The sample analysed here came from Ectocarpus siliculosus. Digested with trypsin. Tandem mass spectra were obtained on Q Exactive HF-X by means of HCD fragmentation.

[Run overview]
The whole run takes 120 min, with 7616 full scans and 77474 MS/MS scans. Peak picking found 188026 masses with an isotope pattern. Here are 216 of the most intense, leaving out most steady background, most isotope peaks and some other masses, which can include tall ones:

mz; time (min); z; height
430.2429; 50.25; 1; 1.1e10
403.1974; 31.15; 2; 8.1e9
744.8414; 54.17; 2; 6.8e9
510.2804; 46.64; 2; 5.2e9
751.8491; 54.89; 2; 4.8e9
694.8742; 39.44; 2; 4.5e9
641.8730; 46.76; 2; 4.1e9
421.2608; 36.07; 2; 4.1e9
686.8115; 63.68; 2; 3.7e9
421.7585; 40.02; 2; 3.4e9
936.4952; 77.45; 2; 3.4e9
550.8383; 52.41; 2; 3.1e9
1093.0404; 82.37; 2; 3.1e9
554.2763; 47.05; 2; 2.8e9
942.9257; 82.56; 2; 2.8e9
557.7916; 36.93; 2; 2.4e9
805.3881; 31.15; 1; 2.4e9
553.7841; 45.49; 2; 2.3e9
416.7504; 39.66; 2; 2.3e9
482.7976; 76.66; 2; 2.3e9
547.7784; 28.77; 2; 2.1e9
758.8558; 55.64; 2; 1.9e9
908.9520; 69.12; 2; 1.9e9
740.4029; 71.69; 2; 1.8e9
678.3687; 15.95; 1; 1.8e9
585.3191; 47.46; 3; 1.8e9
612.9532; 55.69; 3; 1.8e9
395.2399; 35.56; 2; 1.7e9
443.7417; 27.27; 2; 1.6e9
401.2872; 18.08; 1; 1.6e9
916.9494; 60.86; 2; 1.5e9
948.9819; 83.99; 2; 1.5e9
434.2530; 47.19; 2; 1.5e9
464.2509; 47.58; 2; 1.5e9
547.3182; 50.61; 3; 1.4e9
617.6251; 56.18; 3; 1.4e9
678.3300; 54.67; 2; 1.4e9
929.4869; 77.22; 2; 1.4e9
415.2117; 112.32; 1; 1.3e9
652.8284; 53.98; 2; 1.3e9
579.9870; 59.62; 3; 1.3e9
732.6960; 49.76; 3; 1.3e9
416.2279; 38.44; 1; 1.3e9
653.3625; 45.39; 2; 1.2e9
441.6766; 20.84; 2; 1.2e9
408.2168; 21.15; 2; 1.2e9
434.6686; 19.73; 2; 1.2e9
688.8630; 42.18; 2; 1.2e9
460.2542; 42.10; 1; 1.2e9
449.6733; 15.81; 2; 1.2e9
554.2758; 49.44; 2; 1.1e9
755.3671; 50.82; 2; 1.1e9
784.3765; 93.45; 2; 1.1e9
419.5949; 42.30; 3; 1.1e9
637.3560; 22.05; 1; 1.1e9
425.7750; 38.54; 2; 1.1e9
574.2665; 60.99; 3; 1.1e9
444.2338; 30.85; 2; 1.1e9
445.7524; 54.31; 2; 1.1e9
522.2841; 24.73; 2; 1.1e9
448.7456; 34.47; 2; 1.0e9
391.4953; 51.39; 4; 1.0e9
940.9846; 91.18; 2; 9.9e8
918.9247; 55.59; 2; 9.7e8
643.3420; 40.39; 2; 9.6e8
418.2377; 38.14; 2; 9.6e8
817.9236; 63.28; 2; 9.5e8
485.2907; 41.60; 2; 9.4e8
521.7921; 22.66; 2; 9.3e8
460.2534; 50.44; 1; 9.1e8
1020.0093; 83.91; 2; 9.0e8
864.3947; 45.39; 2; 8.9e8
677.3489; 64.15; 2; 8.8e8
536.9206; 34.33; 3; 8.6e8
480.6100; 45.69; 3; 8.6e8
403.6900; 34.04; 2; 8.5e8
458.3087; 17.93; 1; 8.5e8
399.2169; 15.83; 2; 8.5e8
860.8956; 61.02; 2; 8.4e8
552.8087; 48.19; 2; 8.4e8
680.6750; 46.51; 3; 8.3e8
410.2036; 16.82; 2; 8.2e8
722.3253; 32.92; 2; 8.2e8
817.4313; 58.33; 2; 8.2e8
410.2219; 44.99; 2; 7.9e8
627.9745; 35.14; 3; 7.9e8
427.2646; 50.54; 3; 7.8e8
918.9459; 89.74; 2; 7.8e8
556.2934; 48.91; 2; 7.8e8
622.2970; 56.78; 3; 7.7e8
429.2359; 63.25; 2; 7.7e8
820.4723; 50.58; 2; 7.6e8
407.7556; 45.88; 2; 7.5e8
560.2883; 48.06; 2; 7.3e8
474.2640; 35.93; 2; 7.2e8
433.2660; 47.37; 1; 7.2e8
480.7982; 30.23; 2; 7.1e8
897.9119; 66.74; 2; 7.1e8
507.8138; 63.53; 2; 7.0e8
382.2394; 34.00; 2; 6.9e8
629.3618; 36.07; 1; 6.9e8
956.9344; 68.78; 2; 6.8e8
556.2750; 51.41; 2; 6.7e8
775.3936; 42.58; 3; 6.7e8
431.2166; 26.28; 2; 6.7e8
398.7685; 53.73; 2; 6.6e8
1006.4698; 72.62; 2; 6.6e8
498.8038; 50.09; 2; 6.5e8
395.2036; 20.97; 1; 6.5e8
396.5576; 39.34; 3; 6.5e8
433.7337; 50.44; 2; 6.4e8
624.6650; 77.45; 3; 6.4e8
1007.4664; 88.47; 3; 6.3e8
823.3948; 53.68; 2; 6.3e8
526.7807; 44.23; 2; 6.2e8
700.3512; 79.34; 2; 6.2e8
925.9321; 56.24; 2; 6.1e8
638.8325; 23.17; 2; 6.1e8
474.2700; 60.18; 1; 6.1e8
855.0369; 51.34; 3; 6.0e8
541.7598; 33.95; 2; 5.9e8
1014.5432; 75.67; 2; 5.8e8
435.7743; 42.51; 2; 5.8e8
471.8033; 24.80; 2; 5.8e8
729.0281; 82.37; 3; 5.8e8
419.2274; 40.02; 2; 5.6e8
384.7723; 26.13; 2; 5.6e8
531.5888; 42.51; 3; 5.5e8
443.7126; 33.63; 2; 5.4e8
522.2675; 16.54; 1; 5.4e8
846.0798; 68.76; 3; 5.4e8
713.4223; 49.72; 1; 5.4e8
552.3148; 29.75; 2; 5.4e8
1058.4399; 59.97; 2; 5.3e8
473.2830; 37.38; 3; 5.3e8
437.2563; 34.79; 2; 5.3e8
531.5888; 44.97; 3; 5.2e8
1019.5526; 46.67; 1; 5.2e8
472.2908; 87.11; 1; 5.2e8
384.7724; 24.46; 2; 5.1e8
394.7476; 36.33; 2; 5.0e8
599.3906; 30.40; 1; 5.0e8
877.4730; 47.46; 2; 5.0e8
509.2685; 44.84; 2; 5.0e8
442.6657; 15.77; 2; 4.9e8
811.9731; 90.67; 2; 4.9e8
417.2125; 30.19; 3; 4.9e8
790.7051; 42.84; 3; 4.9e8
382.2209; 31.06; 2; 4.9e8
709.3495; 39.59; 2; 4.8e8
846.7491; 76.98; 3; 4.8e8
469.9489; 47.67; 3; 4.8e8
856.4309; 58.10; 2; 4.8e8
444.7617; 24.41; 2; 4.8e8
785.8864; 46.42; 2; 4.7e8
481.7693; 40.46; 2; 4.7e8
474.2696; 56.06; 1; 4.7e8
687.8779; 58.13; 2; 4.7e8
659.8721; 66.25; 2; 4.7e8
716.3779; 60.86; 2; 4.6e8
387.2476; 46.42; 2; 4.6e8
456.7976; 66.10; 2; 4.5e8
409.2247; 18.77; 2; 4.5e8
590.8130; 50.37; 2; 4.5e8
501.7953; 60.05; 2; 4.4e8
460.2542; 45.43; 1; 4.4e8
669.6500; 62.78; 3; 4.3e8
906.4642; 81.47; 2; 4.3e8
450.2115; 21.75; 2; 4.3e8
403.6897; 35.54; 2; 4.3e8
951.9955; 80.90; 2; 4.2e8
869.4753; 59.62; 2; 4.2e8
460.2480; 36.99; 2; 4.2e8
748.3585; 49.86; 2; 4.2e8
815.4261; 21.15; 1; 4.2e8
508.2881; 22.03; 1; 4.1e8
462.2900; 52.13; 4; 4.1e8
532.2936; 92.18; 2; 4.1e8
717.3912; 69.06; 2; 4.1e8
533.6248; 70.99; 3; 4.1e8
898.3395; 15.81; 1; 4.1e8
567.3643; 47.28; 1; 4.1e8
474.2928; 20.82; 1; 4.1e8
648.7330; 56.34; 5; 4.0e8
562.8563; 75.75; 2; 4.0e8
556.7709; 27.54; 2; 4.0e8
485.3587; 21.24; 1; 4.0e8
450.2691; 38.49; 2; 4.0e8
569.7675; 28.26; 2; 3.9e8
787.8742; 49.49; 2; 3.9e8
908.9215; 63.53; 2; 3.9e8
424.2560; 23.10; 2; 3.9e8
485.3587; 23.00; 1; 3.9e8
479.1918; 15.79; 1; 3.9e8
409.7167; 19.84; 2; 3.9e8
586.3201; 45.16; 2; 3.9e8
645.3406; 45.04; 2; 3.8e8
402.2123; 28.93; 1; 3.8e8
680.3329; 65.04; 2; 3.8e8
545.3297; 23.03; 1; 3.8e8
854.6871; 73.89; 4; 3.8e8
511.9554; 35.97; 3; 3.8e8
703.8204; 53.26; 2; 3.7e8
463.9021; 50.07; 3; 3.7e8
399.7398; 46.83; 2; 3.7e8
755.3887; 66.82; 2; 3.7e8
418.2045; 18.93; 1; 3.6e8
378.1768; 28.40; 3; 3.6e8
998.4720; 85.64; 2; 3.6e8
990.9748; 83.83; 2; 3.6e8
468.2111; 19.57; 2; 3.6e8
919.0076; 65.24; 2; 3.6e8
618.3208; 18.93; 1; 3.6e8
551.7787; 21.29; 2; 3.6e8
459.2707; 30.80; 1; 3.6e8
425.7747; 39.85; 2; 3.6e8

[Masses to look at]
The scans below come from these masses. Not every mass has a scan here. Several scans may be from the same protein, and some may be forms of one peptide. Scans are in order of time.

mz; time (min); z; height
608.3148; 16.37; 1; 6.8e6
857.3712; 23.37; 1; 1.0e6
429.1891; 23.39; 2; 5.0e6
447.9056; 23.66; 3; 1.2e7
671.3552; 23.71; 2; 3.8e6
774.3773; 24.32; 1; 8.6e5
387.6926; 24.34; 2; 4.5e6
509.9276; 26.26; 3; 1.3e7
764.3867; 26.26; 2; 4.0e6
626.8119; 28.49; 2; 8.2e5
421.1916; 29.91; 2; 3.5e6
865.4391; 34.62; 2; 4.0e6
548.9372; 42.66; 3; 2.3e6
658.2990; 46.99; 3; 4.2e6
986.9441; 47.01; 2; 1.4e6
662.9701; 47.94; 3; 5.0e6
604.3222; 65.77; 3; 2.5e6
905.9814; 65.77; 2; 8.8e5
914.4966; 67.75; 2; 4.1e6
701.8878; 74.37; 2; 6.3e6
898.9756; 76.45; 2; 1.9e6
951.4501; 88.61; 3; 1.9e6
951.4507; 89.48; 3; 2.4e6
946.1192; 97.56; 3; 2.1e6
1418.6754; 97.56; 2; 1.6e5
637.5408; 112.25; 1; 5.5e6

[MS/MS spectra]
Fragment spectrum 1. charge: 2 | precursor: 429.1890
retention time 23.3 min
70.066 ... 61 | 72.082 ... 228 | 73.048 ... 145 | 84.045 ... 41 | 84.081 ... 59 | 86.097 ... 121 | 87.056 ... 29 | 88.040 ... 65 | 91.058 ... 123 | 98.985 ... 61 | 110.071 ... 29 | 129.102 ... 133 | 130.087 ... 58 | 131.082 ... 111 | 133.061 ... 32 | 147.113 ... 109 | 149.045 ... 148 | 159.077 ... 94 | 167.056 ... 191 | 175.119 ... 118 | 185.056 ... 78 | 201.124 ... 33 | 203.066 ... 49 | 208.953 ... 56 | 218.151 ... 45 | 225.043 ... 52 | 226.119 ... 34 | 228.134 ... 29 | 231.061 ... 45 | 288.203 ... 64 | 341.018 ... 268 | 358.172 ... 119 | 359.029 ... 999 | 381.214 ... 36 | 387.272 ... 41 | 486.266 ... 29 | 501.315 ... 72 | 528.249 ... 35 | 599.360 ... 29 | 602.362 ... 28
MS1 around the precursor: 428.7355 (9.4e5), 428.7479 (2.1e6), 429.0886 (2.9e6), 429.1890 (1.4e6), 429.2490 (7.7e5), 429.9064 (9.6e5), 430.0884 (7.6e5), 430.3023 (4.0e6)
Peaks accounted for:
y1 +K	147.113
y2 +A	218.151
y3 +Y	381.214
y4 +M(+15.99)	528.249
b2 +DD	231.061
y1-H2O	129.102
y1-NH3	130.087
y2-NH3	201.124
a1	88.040
a2	203.066
imm V	72.082
imm K-NH3	84.081
Putative IDs:
  DDVM(+15.99)YAK [99%]

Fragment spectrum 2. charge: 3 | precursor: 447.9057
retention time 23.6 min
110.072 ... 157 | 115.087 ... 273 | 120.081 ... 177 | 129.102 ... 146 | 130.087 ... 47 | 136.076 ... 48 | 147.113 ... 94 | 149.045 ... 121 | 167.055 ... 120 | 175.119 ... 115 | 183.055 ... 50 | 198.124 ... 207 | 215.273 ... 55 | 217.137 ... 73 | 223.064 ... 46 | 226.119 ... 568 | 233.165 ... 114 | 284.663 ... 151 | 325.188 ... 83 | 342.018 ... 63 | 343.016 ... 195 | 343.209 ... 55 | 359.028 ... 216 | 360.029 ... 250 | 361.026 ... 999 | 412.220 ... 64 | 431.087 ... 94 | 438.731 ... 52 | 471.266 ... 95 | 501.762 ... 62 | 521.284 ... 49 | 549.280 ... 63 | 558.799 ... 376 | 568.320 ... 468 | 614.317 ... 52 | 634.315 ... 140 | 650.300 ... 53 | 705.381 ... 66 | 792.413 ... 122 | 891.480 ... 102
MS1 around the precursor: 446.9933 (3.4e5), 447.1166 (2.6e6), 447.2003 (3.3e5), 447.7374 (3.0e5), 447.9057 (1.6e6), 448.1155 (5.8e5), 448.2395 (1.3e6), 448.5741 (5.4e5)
Peaks accounted for:
y1 +R	175.119
y3 +PA	343.209
y5 +GA	471.266
y6 +P	568.320
y6²⁺	284.663
y7 +H	705.381
y8 +S	792.413
y9 +V	891.480
y11²⁺ +PQ	558.799
b2 +PQ	226.119
y10-NH3²⁺	501.762
y12-NH3²⁺	614.317
a2	198.124
internal-PQV	325.188
internal-PQVS	412.220
internal-PQVSH	549.280
imm H	110.072
Putative IDs:
  PQPQVSHPGAPAR [99%]

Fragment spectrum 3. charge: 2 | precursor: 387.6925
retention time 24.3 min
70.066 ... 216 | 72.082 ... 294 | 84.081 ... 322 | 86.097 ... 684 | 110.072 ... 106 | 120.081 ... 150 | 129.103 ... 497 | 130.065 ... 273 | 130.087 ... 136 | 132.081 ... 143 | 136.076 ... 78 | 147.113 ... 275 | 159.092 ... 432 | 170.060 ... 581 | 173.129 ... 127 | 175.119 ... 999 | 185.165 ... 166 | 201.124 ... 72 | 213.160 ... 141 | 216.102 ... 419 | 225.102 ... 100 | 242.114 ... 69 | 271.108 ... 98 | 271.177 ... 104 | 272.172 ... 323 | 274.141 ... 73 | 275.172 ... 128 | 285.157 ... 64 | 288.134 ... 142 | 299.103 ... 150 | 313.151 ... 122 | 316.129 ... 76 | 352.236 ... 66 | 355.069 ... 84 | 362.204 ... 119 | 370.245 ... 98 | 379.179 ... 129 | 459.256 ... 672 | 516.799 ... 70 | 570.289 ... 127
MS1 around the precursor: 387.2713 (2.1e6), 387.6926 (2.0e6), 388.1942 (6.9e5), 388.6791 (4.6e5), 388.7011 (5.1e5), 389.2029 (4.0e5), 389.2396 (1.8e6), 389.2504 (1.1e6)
Peaks accounted for:
y1 +K	147.113
y3 +GA	275.172
y4 +S	362.204
y5 +P	459.256
b2 +WE	316.129
y1-H2O	129.103
y1-NH3	130.087
y2-NH3	201.124
y6-H2O	570.289
a2	288.134
precursor-NH3²⁺	379.179
internal-PSG	242.114
internal-PSGA	313.151
imm P	70.066
imm K-NH3	84.081
imm W	159.092
Putative IDs:
  WEPSGAK [99%]

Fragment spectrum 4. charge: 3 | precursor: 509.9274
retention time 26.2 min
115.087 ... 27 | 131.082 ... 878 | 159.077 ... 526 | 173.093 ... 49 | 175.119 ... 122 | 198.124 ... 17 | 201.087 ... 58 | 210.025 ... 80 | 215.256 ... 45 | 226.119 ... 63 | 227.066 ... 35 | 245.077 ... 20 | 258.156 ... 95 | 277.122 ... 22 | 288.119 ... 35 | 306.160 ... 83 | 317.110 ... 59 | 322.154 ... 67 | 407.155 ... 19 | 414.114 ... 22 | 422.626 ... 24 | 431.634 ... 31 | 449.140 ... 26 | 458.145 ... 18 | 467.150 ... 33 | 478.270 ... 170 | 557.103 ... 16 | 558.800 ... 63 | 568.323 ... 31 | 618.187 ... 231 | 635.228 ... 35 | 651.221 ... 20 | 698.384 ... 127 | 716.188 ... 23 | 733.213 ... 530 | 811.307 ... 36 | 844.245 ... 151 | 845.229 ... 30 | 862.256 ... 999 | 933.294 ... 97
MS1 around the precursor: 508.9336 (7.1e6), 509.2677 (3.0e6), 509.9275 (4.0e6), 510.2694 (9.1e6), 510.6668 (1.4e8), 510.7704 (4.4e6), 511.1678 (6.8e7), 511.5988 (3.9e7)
Against scan 2, the neutral mass is about 186.07 Da heavier. Shared peaks include that scan's y1, y6 and y11²⁺.
Peaks accounted for:
y1 +R	175.119
y6	568.323
y11²⁺	558.800
a2	159.077
Putative IDs:
  ADPQPQVSHPGAPAR [60%]

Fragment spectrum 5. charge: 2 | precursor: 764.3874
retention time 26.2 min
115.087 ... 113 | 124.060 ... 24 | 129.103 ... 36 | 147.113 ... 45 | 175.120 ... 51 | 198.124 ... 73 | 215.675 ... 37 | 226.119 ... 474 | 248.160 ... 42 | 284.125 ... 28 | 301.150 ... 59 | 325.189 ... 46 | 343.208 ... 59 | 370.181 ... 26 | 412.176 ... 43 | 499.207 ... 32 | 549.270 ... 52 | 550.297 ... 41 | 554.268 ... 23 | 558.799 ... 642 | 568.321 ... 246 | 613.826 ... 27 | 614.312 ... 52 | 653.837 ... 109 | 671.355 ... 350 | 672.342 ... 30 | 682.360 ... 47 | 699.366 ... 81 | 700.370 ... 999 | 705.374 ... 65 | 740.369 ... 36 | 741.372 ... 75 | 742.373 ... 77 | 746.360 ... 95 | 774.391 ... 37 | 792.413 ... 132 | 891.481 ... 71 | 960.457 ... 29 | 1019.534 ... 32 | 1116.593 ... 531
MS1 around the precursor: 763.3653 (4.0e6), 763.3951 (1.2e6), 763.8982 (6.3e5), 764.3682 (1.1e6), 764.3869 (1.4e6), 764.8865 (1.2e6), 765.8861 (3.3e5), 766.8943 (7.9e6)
Against scan 2, the neutral mass is about 186.06 Da heavier. The peaks in common include that scan's y1, y3, y6, y7, y8, y9 and y11²⁺. Moved by the same mass: that scan's b2 to 412.176 (b4 here).
Peaks accounted for:
y1 +R	175.120
y3 +PA	343.208
y6 +PGA	568.321
y7 +H	705.374
y8 +S	792.413
y9 +V	891.481
y10 +Q	1019.534
y11 +P	1116.593
y11²⁺	558.799
y13²⁺ +PQ	671.355
b3 +ADP	284.125
b4 +Q	412.176
b9	960.457
y8-H2O	774.391
y12-H2O²⁺	613.826
y12-NH3²⁺	614.312
internal-PQ-CO	198.124
internal-PQ	226.119
internal-PQV	325.189
internal-PQPQV	550.297
Putative IDs:
  ADPQPQVSHPGAPAR [99%]

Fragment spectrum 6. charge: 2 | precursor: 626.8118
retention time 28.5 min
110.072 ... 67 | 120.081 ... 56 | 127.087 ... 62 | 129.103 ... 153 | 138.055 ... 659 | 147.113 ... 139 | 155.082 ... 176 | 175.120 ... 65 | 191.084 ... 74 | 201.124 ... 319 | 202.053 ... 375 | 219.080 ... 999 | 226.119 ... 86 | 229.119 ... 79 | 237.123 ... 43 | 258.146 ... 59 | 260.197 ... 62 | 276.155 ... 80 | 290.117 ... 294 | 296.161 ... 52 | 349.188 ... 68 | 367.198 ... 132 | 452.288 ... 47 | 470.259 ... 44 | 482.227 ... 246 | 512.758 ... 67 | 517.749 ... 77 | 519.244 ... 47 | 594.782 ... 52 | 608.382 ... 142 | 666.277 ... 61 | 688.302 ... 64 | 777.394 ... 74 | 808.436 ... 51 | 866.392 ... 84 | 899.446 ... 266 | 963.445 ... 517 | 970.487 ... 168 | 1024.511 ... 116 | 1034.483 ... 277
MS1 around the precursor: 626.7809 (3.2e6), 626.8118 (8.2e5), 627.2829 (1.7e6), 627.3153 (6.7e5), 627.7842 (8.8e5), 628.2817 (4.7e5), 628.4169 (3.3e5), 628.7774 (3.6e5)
Peaks accounted for:
y1 +K	147.113
y7	808.436
y9 +SE	1024.511
y9²⁺	512.758
b2 +DI	229.119
y1-H2O	129.103
b6-H2O	688.302
a2	201.124
imm F	120.081
Putative IDs:
  DISEFNASNKK [60%]

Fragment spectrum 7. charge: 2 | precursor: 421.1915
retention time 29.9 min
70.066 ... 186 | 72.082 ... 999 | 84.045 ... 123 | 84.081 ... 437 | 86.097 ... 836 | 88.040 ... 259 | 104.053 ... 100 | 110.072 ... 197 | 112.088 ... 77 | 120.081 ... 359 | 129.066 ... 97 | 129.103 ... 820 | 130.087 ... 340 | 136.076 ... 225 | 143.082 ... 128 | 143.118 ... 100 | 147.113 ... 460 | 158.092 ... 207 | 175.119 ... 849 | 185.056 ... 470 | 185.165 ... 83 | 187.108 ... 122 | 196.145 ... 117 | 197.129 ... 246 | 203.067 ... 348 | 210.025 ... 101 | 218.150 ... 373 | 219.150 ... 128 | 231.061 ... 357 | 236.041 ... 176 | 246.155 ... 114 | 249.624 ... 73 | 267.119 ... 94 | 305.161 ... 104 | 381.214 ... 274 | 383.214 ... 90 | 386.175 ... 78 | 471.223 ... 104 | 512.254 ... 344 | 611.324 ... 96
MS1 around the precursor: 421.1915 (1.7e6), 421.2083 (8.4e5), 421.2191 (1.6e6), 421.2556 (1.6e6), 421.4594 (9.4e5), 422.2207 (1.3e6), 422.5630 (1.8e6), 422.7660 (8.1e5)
Compared with scan 1, the neutral mass is about 16.00 Da lighter. Shared peaks include scan 1's b2, y1, y2 and y3. Shifted by that mass: that scan's y4 to 512.254.
Peaks accounted for:
y1 +K	147.113
y2 +A	218.150
y3 +Y	381.214
y4 +M	512.254
y5 +V	611.324
b2 +DD	231.061
y1-H2O	129.103
y1-NH3	130.087
a1	88.040
a2	203.067
imm V	72.082
imm K-NH3	84.081
imm M	104.053
imm Y	136.076
Putative IDs:
  DDVMYAK [99%]

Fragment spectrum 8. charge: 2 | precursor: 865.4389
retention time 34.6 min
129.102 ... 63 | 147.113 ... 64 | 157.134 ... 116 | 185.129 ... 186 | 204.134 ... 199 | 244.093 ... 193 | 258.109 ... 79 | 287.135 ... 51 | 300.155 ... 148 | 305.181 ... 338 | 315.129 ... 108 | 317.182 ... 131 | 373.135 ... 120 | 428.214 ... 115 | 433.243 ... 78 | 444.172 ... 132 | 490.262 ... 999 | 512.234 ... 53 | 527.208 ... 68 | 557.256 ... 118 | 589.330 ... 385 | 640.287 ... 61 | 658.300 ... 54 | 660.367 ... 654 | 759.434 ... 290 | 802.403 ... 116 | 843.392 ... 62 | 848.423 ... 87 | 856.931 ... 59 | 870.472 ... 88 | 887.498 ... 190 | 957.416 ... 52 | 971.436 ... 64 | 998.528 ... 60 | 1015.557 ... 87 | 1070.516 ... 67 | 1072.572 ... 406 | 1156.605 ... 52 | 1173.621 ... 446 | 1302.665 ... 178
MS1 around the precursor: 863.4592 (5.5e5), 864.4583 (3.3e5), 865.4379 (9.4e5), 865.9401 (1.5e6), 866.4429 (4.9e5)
Peaks accounted for:
y1 +K	147.113
y2 +G	204.134
y3 +T	305.181
y4 +Q	433.243
y5 +G	490.262
y6 +V	589.330
y7 +A	660.367
y8 +V	759.434
y9 +Q	887.498
y10 +Q	1015.557
y11 +G	1072.572
y12 +T	1173.621
y13 +E	1302.665
b2 +IA	185.129
b3 +D	300.155
b4 +Q	428.214
b5 +E	557.256
b6 +T	658.300
b8 +GQ	843.392
b9 +Q	971.436
b10 +V	1070.516
y1-H2O	129.102
y9-NH3	870.472
y10-NH3	998.528
y12-NH3	1156.605
b6-H2O	640.287
a2	157.134
precursor-NH3²⁺	856.931
internal-DQ	244.093
internal-QE	258.109
internal-TGQ	287.135
internal-ADQ	315.129
internal-DQE	373.135
internal-ADQE	444.172
Putative IDs:
  IADQETGQQVAVGQTGK [99%]

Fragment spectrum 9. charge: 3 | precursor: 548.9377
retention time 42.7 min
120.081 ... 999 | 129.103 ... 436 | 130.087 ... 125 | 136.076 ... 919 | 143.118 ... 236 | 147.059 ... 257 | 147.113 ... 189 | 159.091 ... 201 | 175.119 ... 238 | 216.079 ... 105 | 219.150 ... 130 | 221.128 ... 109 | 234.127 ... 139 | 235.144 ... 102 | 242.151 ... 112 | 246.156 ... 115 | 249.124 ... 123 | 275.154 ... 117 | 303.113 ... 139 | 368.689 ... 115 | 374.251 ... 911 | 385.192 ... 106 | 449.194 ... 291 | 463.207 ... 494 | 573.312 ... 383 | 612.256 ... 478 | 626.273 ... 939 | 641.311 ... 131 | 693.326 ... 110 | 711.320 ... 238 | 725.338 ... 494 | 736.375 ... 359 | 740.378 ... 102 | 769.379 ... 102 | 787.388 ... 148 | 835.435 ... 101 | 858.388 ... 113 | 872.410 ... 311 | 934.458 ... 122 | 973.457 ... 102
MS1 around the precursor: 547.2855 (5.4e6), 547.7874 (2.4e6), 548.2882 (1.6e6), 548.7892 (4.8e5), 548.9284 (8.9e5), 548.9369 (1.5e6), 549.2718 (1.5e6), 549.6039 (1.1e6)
Peaks accounted for: nothing assigned
Putative IDs: unidentified

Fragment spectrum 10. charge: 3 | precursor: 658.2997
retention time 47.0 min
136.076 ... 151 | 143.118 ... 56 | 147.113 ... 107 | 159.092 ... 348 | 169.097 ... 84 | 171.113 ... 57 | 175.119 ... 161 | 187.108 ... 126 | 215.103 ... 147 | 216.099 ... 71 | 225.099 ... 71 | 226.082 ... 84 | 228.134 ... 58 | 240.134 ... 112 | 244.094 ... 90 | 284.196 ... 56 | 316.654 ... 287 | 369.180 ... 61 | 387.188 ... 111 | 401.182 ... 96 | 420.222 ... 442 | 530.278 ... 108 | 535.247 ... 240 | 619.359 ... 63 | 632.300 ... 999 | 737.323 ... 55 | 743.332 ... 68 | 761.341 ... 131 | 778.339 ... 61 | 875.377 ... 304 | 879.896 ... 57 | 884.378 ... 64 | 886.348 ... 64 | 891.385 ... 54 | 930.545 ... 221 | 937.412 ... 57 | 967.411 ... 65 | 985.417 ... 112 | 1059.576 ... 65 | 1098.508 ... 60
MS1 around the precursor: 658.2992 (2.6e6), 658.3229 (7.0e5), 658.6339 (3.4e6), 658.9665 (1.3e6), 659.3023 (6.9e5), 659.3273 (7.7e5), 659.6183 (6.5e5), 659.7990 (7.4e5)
Peaks accounted for:
y1 +R	175.119
y4 +GST	420.222
y5 +D	535.247
y6 +P	632.300
y6²⁺	316.654
y7 +E	761.341
y13²⁺	737.323
y15²⁺ +WV	879.896
y16²⁺ +D	937.412
b2 +VD	215.103
b3 +W	401.182
b7	884.378
b8 +T	985.417
b9 +I	1098.508
y7-H2O	743.332
y14-NH3²⁺	778.339
b8-H2O	967.411
a2	187.108
internal-NE-CO	216.099
internal-SH	225.099
internal-NE-H2O	226.082
internal-IN	228.134
internal-NE	244.094
imm W	159.092
Putative IDs:
  VDWVSHC(+57.02)TINEPDGSTR [99%]

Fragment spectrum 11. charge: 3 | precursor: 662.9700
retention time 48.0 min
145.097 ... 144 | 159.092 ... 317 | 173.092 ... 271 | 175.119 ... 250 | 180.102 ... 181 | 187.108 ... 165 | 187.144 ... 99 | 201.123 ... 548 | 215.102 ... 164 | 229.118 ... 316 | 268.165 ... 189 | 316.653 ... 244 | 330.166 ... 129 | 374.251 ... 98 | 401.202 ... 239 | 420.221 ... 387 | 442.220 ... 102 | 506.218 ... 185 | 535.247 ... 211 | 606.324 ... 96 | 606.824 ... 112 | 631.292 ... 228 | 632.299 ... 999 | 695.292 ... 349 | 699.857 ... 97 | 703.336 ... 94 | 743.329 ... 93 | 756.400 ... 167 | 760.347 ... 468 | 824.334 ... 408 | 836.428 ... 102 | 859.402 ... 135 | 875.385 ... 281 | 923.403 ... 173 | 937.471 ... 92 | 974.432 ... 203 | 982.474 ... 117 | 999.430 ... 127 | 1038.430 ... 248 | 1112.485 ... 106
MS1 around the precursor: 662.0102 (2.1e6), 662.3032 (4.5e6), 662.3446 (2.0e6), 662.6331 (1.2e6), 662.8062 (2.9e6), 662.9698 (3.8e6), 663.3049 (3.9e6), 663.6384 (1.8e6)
Peaks accounted for:
y1 +R	175.119
y4 +GST	420.221
y5 +D	535.247
y6 +P	632.299
y6²⁺	316.653
y8 +NE	875.385
b2 +VD	215.102
b8	999.430
y7-H2O	743.329
a2	187.108
imm W	159.092
Putative IDs:
  VDWVSHC(+71.04)TINEPDGSTR [35%]

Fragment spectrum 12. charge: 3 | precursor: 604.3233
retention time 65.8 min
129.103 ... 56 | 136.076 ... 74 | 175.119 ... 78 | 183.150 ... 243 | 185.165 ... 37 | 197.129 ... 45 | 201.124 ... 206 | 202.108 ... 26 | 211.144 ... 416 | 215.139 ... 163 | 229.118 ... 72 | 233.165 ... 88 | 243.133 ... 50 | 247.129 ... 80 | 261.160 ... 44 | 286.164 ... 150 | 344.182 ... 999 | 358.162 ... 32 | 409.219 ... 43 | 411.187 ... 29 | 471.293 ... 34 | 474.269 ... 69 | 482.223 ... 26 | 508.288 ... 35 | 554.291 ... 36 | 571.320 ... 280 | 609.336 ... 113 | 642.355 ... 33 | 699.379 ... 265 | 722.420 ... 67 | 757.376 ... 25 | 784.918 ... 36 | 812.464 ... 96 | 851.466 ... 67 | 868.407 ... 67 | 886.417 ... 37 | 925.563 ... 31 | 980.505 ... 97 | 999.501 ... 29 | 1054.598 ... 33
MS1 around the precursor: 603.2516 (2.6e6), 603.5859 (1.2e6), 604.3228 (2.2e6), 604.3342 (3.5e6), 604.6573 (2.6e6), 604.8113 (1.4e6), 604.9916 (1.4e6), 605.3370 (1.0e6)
Peaks accounted for:
y1 +R	175.119
y4 +GLE	474.269
y5 +P	571.320
y5²⁺	286.164
y6 +A	642.355
y7 +G	699.379
y8 +L	812.464
y10 +EI	1054.598
y15²⁺	784.918
b2 +EL	243.133
b7	757.376
b8 +E	886.417
b9 +I	999.501
y5-NH3	554.291
b4-H2O	411.187
b5-H2O	482.223
b8-H2O	868.407
a2	215.139
Putative IDs:
  ELADAEKEILGAPGLER [99%]

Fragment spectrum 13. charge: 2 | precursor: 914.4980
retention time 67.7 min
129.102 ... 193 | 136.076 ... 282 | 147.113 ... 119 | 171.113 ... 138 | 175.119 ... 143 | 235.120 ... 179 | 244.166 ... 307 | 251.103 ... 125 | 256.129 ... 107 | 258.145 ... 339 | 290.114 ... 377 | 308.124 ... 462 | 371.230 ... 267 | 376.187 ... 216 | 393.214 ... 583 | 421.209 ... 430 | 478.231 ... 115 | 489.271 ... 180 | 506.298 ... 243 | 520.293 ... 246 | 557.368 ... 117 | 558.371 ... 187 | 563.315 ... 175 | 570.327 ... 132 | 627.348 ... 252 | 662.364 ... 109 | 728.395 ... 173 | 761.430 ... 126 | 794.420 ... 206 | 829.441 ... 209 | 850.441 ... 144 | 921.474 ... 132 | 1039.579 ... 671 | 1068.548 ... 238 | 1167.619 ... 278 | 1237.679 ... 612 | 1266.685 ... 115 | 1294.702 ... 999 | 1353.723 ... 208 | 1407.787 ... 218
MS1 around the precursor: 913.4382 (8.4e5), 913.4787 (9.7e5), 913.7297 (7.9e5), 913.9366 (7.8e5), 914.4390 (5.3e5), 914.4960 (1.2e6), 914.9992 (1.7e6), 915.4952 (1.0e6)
Peaks accounted for:
y1 +K	147.113
y2 +P	244.166
y6	570.327
y7 +G	627.348
y8 +T	728.395
y9 +T	829.441
y11 +PL	1039.579
y11²⁺	520.293
y13 +PT	1237.679
y14 +G	1294.702
y15 +L	1407.787
b2 +YS	251.103
b3 +G	308.124
b4 +L	421.209
y1-H2O	129.102
b3-H2O	290.114
a4	393.214
internal-GL	171.113
internal-GPT	256.129
internal-SGL	258.145
internal-SGLL	371.230
imm Y	136.076
Putative IDs:
  YSGLLGPTPLTTGPAGTPK [99%]

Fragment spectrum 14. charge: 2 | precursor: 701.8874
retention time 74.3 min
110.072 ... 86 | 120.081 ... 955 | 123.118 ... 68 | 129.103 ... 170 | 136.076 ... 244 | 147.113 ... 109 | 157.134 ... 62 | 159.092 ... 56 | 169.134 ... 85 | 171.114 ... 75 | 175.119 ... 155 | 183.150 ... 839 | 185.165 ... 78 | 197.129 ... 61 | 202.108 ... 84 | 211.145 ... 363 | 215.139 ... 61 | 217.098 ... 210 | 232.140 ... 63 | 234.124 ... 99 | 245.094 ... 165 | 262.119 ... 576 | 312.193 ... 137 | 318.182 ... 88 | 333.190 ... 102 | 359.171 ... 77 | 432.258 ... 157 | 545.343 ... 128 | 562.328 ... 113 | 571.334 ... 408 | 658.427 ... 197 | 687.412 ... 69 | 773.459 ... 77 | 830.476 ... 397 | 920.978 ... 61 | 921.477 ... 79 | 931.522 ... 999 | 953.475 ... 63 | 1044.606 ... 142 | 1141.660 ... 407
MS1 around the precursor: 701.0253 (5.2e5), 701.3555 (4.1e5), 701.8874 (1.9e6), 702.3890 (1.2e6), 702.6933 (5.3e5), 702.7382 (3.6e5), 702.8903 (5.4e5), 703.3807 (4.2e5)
Peaks accounted for:
y1 +R	175.119
y2 +G	232.140
y3 +T	333.190
y4 +V	432.258
y5 +I	545.343
y6 +L	658.427
y7 +D	773.459
y8 +G	830.476
y9 +T	931.522
y10 +I	1044.606
y11 +P	1141.660
y11²⁺	571.334
b2 +FN	262.119
b3 +P	359.171
y11-H2O²⁺	562.328
b2-NH3	245.094
a2	234.124
internal-PI-CO	183.150
internal-IT-H2O	197.129
internal-PI	211.145
internal-IT	215.139
internal-PIT	312.193
imm F	120.081
Putative IDs:
  FNPITGDLIVTGR [99%]

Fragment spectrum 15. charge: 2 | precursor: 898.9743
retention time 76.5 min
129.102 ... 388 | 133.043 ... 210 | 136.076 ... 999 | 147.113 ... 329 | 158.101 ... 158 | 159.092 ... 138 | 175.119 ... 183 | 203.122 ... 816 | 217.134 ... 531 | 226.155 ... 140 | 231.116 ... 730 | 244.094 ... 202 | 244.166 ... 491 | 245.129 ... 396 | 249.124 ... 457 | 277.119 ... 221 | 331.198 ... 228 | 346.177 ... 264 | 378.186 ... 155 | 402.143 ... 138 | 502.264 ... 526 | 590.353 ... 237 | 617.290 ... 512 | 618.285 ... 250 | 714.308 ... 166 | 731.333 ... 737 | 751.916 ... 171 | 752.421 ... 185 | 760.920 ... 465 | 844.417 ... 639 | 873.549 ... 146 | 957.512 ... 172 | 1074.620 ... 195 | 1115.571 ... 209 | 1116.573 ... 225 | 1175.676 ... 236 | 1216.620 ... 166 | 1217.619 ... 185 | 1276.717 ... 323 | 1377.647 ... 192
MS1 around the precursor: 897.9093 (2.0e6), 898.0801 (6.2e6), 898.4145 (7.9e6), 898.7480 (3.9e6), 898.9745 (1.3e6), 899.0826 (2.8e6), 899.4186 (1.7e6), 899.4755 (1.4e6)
Peaks accounted for:
y1 +K	147.113
y5	590.353
y8 +GLI	873.549
y10 +SN	1074.620
y11 +T	1175.676
y12 +T	1276.717
y14²⁺ +PF	760.920
b2 +FE	277.119
y1-H2O	129.102
y14-H2O²⁺	751.916
y14-NH3²⁺	752.421
a2	249.124
a3	346.177
Putative IDs:
  FEPFTTSNGLITQTLK [90%]

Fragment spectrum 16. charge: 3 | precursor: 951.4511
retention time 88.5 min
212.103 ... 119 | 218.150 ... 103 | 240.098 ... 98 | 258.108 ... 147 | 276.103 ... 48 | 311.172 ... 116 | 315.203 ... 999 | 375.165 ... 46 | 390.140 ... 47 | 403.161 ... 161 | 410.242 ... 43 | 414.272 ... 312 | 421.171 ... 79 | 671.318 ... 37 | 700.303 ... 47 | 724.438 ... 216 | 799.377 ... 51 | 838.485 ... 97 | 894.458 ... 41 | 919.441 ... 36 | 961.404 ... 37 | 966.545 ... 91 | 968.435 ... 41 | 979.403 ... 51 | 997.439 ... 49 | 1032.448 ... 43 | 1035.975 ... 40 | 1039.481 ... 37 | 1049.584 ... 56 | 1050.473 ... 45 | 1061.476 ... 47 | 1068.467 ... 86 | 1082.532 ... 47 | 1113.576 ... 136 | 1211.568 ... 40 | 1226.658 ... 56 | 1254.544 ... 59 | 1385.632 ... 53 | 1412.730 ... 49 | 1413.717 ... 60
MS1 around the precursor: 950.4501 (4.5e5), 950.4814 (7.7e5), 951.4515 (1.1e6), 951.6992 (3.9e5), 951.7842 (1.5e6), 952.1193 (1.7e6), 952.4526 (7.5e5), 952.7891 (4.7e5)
Peaks accounted for:
y2 +AK	218.150
y3 +P	315.203
y4 +V	414.272
y7 +PNV	724.438
y8 +N	838.485
y9 +Q	966.545
y10 +M(+15.99)	1113.576
y11 +I	1226.658
y13 +DA	1412.730
b2 +EQ	258.108
b3 +Y	421.171
b10	1068.467
b11 +W	1254.544
b2-H2O	240.098
b3-H2O	403.161
internal-NP	212.103
internal-M(+15.99)Q	276.103
internal-PNV	311.172
internal-YGGP	375.165
internal-PNVV	410.242
Putative IDs:
  EQYYGGPTTAWWDAIM(+15.99)QNPNVVPAK [99%]

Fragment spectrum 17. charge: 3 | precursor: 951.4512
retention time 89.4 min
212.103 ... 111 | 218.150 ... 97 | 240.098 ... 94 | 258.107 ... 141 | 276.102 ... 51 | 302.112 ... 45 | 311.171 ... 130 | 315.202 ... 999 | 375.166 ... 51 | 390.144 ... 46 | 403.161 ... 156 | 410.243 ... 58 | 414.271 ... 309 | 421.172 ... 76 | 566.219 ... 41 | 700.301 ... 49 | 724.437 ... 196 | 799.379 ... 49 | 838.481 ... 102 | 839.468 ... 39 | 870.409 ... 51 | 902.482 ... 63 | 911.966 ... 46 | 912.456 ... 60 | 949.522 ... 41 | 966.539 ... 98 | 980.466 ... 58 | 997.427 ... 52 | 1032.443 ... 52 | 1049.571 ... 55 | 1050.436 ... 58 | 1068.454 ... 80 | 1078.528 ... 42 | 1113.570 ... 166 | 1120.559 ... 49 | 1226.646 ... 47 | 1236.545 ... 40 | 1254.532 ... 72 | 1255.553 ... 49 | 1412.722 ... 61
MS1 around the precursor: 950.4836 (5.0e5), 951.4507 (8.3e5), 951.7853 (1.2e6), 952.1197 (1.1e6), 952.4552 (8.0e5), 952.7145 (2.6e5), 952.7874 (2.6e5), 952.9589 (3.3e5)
The same precursor as scan 16. The peaks in common include scan 16's y3, y4, y7, y8, y9, y10, y11 and y13.
Peaks accounted for:
y2 +AK	218.150
y3 +P	315.202
y4 +V	414.271
y7 +PNV	724.437
y8 +N	838.481
y9 +Q	966.539
y10 +M(+15.99)	1113.570
y11 +I	1226.646
y13 +DA	1412.722
b2 +EQ	258.107
b3 +Y	421.172
b9	997.427
b10 +A	1068.454
b11 +W	1254.532
y9-NH3	949.522
y10-CH4SO	1049.571
b2-H2O	240.098
b3-H2O	403.161
b4-H2O	566.219
b11-H2O	1236.545
internal-NP	212.103
internal-M(+15.99)Q	276.102
internal-WD	302.112
internal-PNV	311.171
internal-YGGP	375.166
internal-M(+15.99)QN	390.144
internal-PNVV	410.243
Putative IDs:
  EQYYGGPTTAWWDAIM(+15.99)QNPNVVPAK [99%]

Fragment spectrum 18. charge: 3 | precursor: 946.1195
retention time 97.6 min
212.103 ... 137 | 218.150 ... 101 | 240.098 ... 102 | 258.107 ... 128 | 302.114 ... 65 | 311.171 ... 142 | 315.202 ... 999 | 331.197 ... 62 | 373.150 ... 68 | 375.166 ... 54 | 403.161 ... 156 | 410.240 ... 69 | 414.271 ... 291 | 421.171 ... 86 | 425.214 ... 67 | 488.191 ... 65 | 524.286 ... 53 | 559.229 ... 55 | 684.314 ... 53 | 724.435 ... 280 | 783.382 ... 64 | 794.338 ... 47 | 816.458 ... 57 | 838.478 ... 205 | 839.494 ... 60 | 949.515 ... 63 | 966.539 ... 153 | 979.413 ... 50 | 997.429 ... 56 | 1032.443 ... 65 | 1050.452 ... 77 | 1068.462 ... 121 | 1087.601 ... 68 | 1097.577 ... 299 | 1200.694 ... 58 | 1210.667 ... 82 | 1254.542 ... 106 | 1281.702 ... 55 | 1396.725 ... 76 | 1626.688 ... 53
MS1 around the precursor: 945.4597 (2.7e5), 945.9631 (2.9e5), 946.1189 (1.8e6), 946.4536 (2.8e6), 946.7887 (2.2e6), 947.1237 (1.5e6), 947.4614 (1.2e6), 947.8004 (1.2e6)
Compared with scan 16, this peptide measures about 15.99 Da lighter. Recurring here: that scan's b10, b11, y2, y3, y4, y7, y8 and y9. Moved by the same mass: scan 16's y10 to 1097.577, y11 to 1210.667, y13 to 1396.725.
Peaks accounted for:
y2 +AK	218.150
y3 +P	315.202
y4 +V	414.271
y7 +PNV	724.435
y8 +N	838.478
y9 +Q	966.539
y10 +M	1097.577
y11 +I	1210.667
y12 +A	1281.702
y13 +D	1396.725
b2 +EQ	258.107
b3 +Y	421.171
b9	997.429
b10 +A	1068.462
b11 +W	1254.542
b14 +WDA	1626.688
y9-NH3	949.515
b2-H2O	240.098
b3-H2O	403.161
b9-H2O	979.413
b10-H2O	1050.452
internal-NP	212.103
internal-WD	302.114
internal-PNV	311.171
internal-WDA	373.150
internal-YGGP	375.166
internal-PNVV	410.240
internal-NPNV	425.214
internal-WWD	488.191
internal-AWWD	559.229
Putative IDs:
  EQYYGGPTTAWWDAIMQNPNVVPAK [99%]

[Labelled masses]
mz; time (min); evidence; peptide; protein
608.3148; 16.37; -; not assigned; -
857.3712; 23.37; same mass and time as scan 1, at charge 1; DDVM(+15.99)YAK; Uncharacterized protein (D8LIG6)
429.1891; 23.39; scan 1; DDVM(+15.99)YAK; Uncharacterized protein (D8LIG6)
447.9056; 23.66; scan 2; PQPQVSHPGAPAR; Uncharacterized protein (D8LIG6)
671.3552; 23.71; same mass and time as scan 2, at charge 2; PQPQVSHPGAPAR; Uncharacterized protein (D8LIG6)
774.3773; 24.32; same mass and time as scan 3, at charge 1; WEPSGAK; Uncharacterized protein (D8LIG6)
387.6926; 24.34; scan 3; WEPSGAK; Uncharacterized protein (D8LIG6)
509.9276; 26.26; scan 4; ADPQPQVSHPGAPAR (uncertain); Uncharacterized protein (D8LIG6), if the peptide is right
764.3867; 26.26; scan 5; ADPQPQVSHPGAPAR; Uncharacterized protein (D8LIG6)
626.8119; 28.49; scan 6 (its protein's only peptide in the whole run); DISEFNASNKK (uncertain); nad6, if the peptide is right (rests on one peptide)
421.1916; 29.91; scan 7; DDVMYAK; Uncharacterized protein (D8LIG6)
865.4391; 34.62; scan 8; IADQETGQQVAVGQTGK; LACS
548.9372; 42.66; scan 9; not assigned; -
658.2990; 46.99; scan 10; VDWVSHC(+57.02)TINEPDGSTR; Uncharacterized protein (D8LIG6)
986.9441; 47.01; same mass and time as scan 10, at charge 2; VDWVSHC(+57.02)TINEPDGSTR; Uncharacterized protein (D8LIG6)
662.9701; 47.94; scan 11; VDWVSHC(+71.04)TINEPDGSTR (only a guess); Uncharacterized protein (D8LIG6), if the peptide is right
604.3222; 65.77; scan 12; ELADAEKEILGAPGLER; LACS
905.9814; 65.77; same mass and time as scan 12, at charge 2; ELADAEKEILGAPGLER; LACS
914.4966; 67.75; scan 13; YSGLLGPTPLTTGPAGTPK; LACS
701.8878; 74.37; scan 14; FNPITGDLIVTGR; LACS
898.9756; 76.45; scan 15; FEPFTTSNGLITQTLK; LACS
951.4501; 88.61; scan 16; EQYYGGPTTAWWDAIM(+15.99)QNPNVVPAK; Uncharacterized protein (D8LIG6)
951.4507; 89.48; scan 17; EQYYGGPTTAWWDAIM(+15.99)QNPNVVPAK; Uncharacterized protein (D8LIG6)
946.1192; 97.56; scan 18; EQYYGGPTTAWWDAIMQNPNVVPAK; Uncharacterized protein (D8LIG6)
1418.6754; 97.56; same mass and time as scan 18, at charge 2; EQYYGGPTTAWWDAIMQNPNVVPAK; Uncharacterized protein (D8LIG6)
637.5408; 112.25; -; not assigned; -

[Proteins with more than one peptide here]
- Scans 1, 2, 3, 5, 7, 10, 16, 17 and 18: 6 peptides of Uncharacterized protein (Esi_0022_0102, D8LIG6). These scans cover residues 45-51, 57-71, 203-219, 256-262 and 266-290 of its 320 residues. Scans 4 and 11 may belong here too.
- Scans 8, 12, 13, 14 and 15: 5 peptides of Long chain acyl-CoA synthetase (LACS, D7FZ64). These scans cover residues 495-511, 548-560, 627-662 and 688-703 of its 725 residues.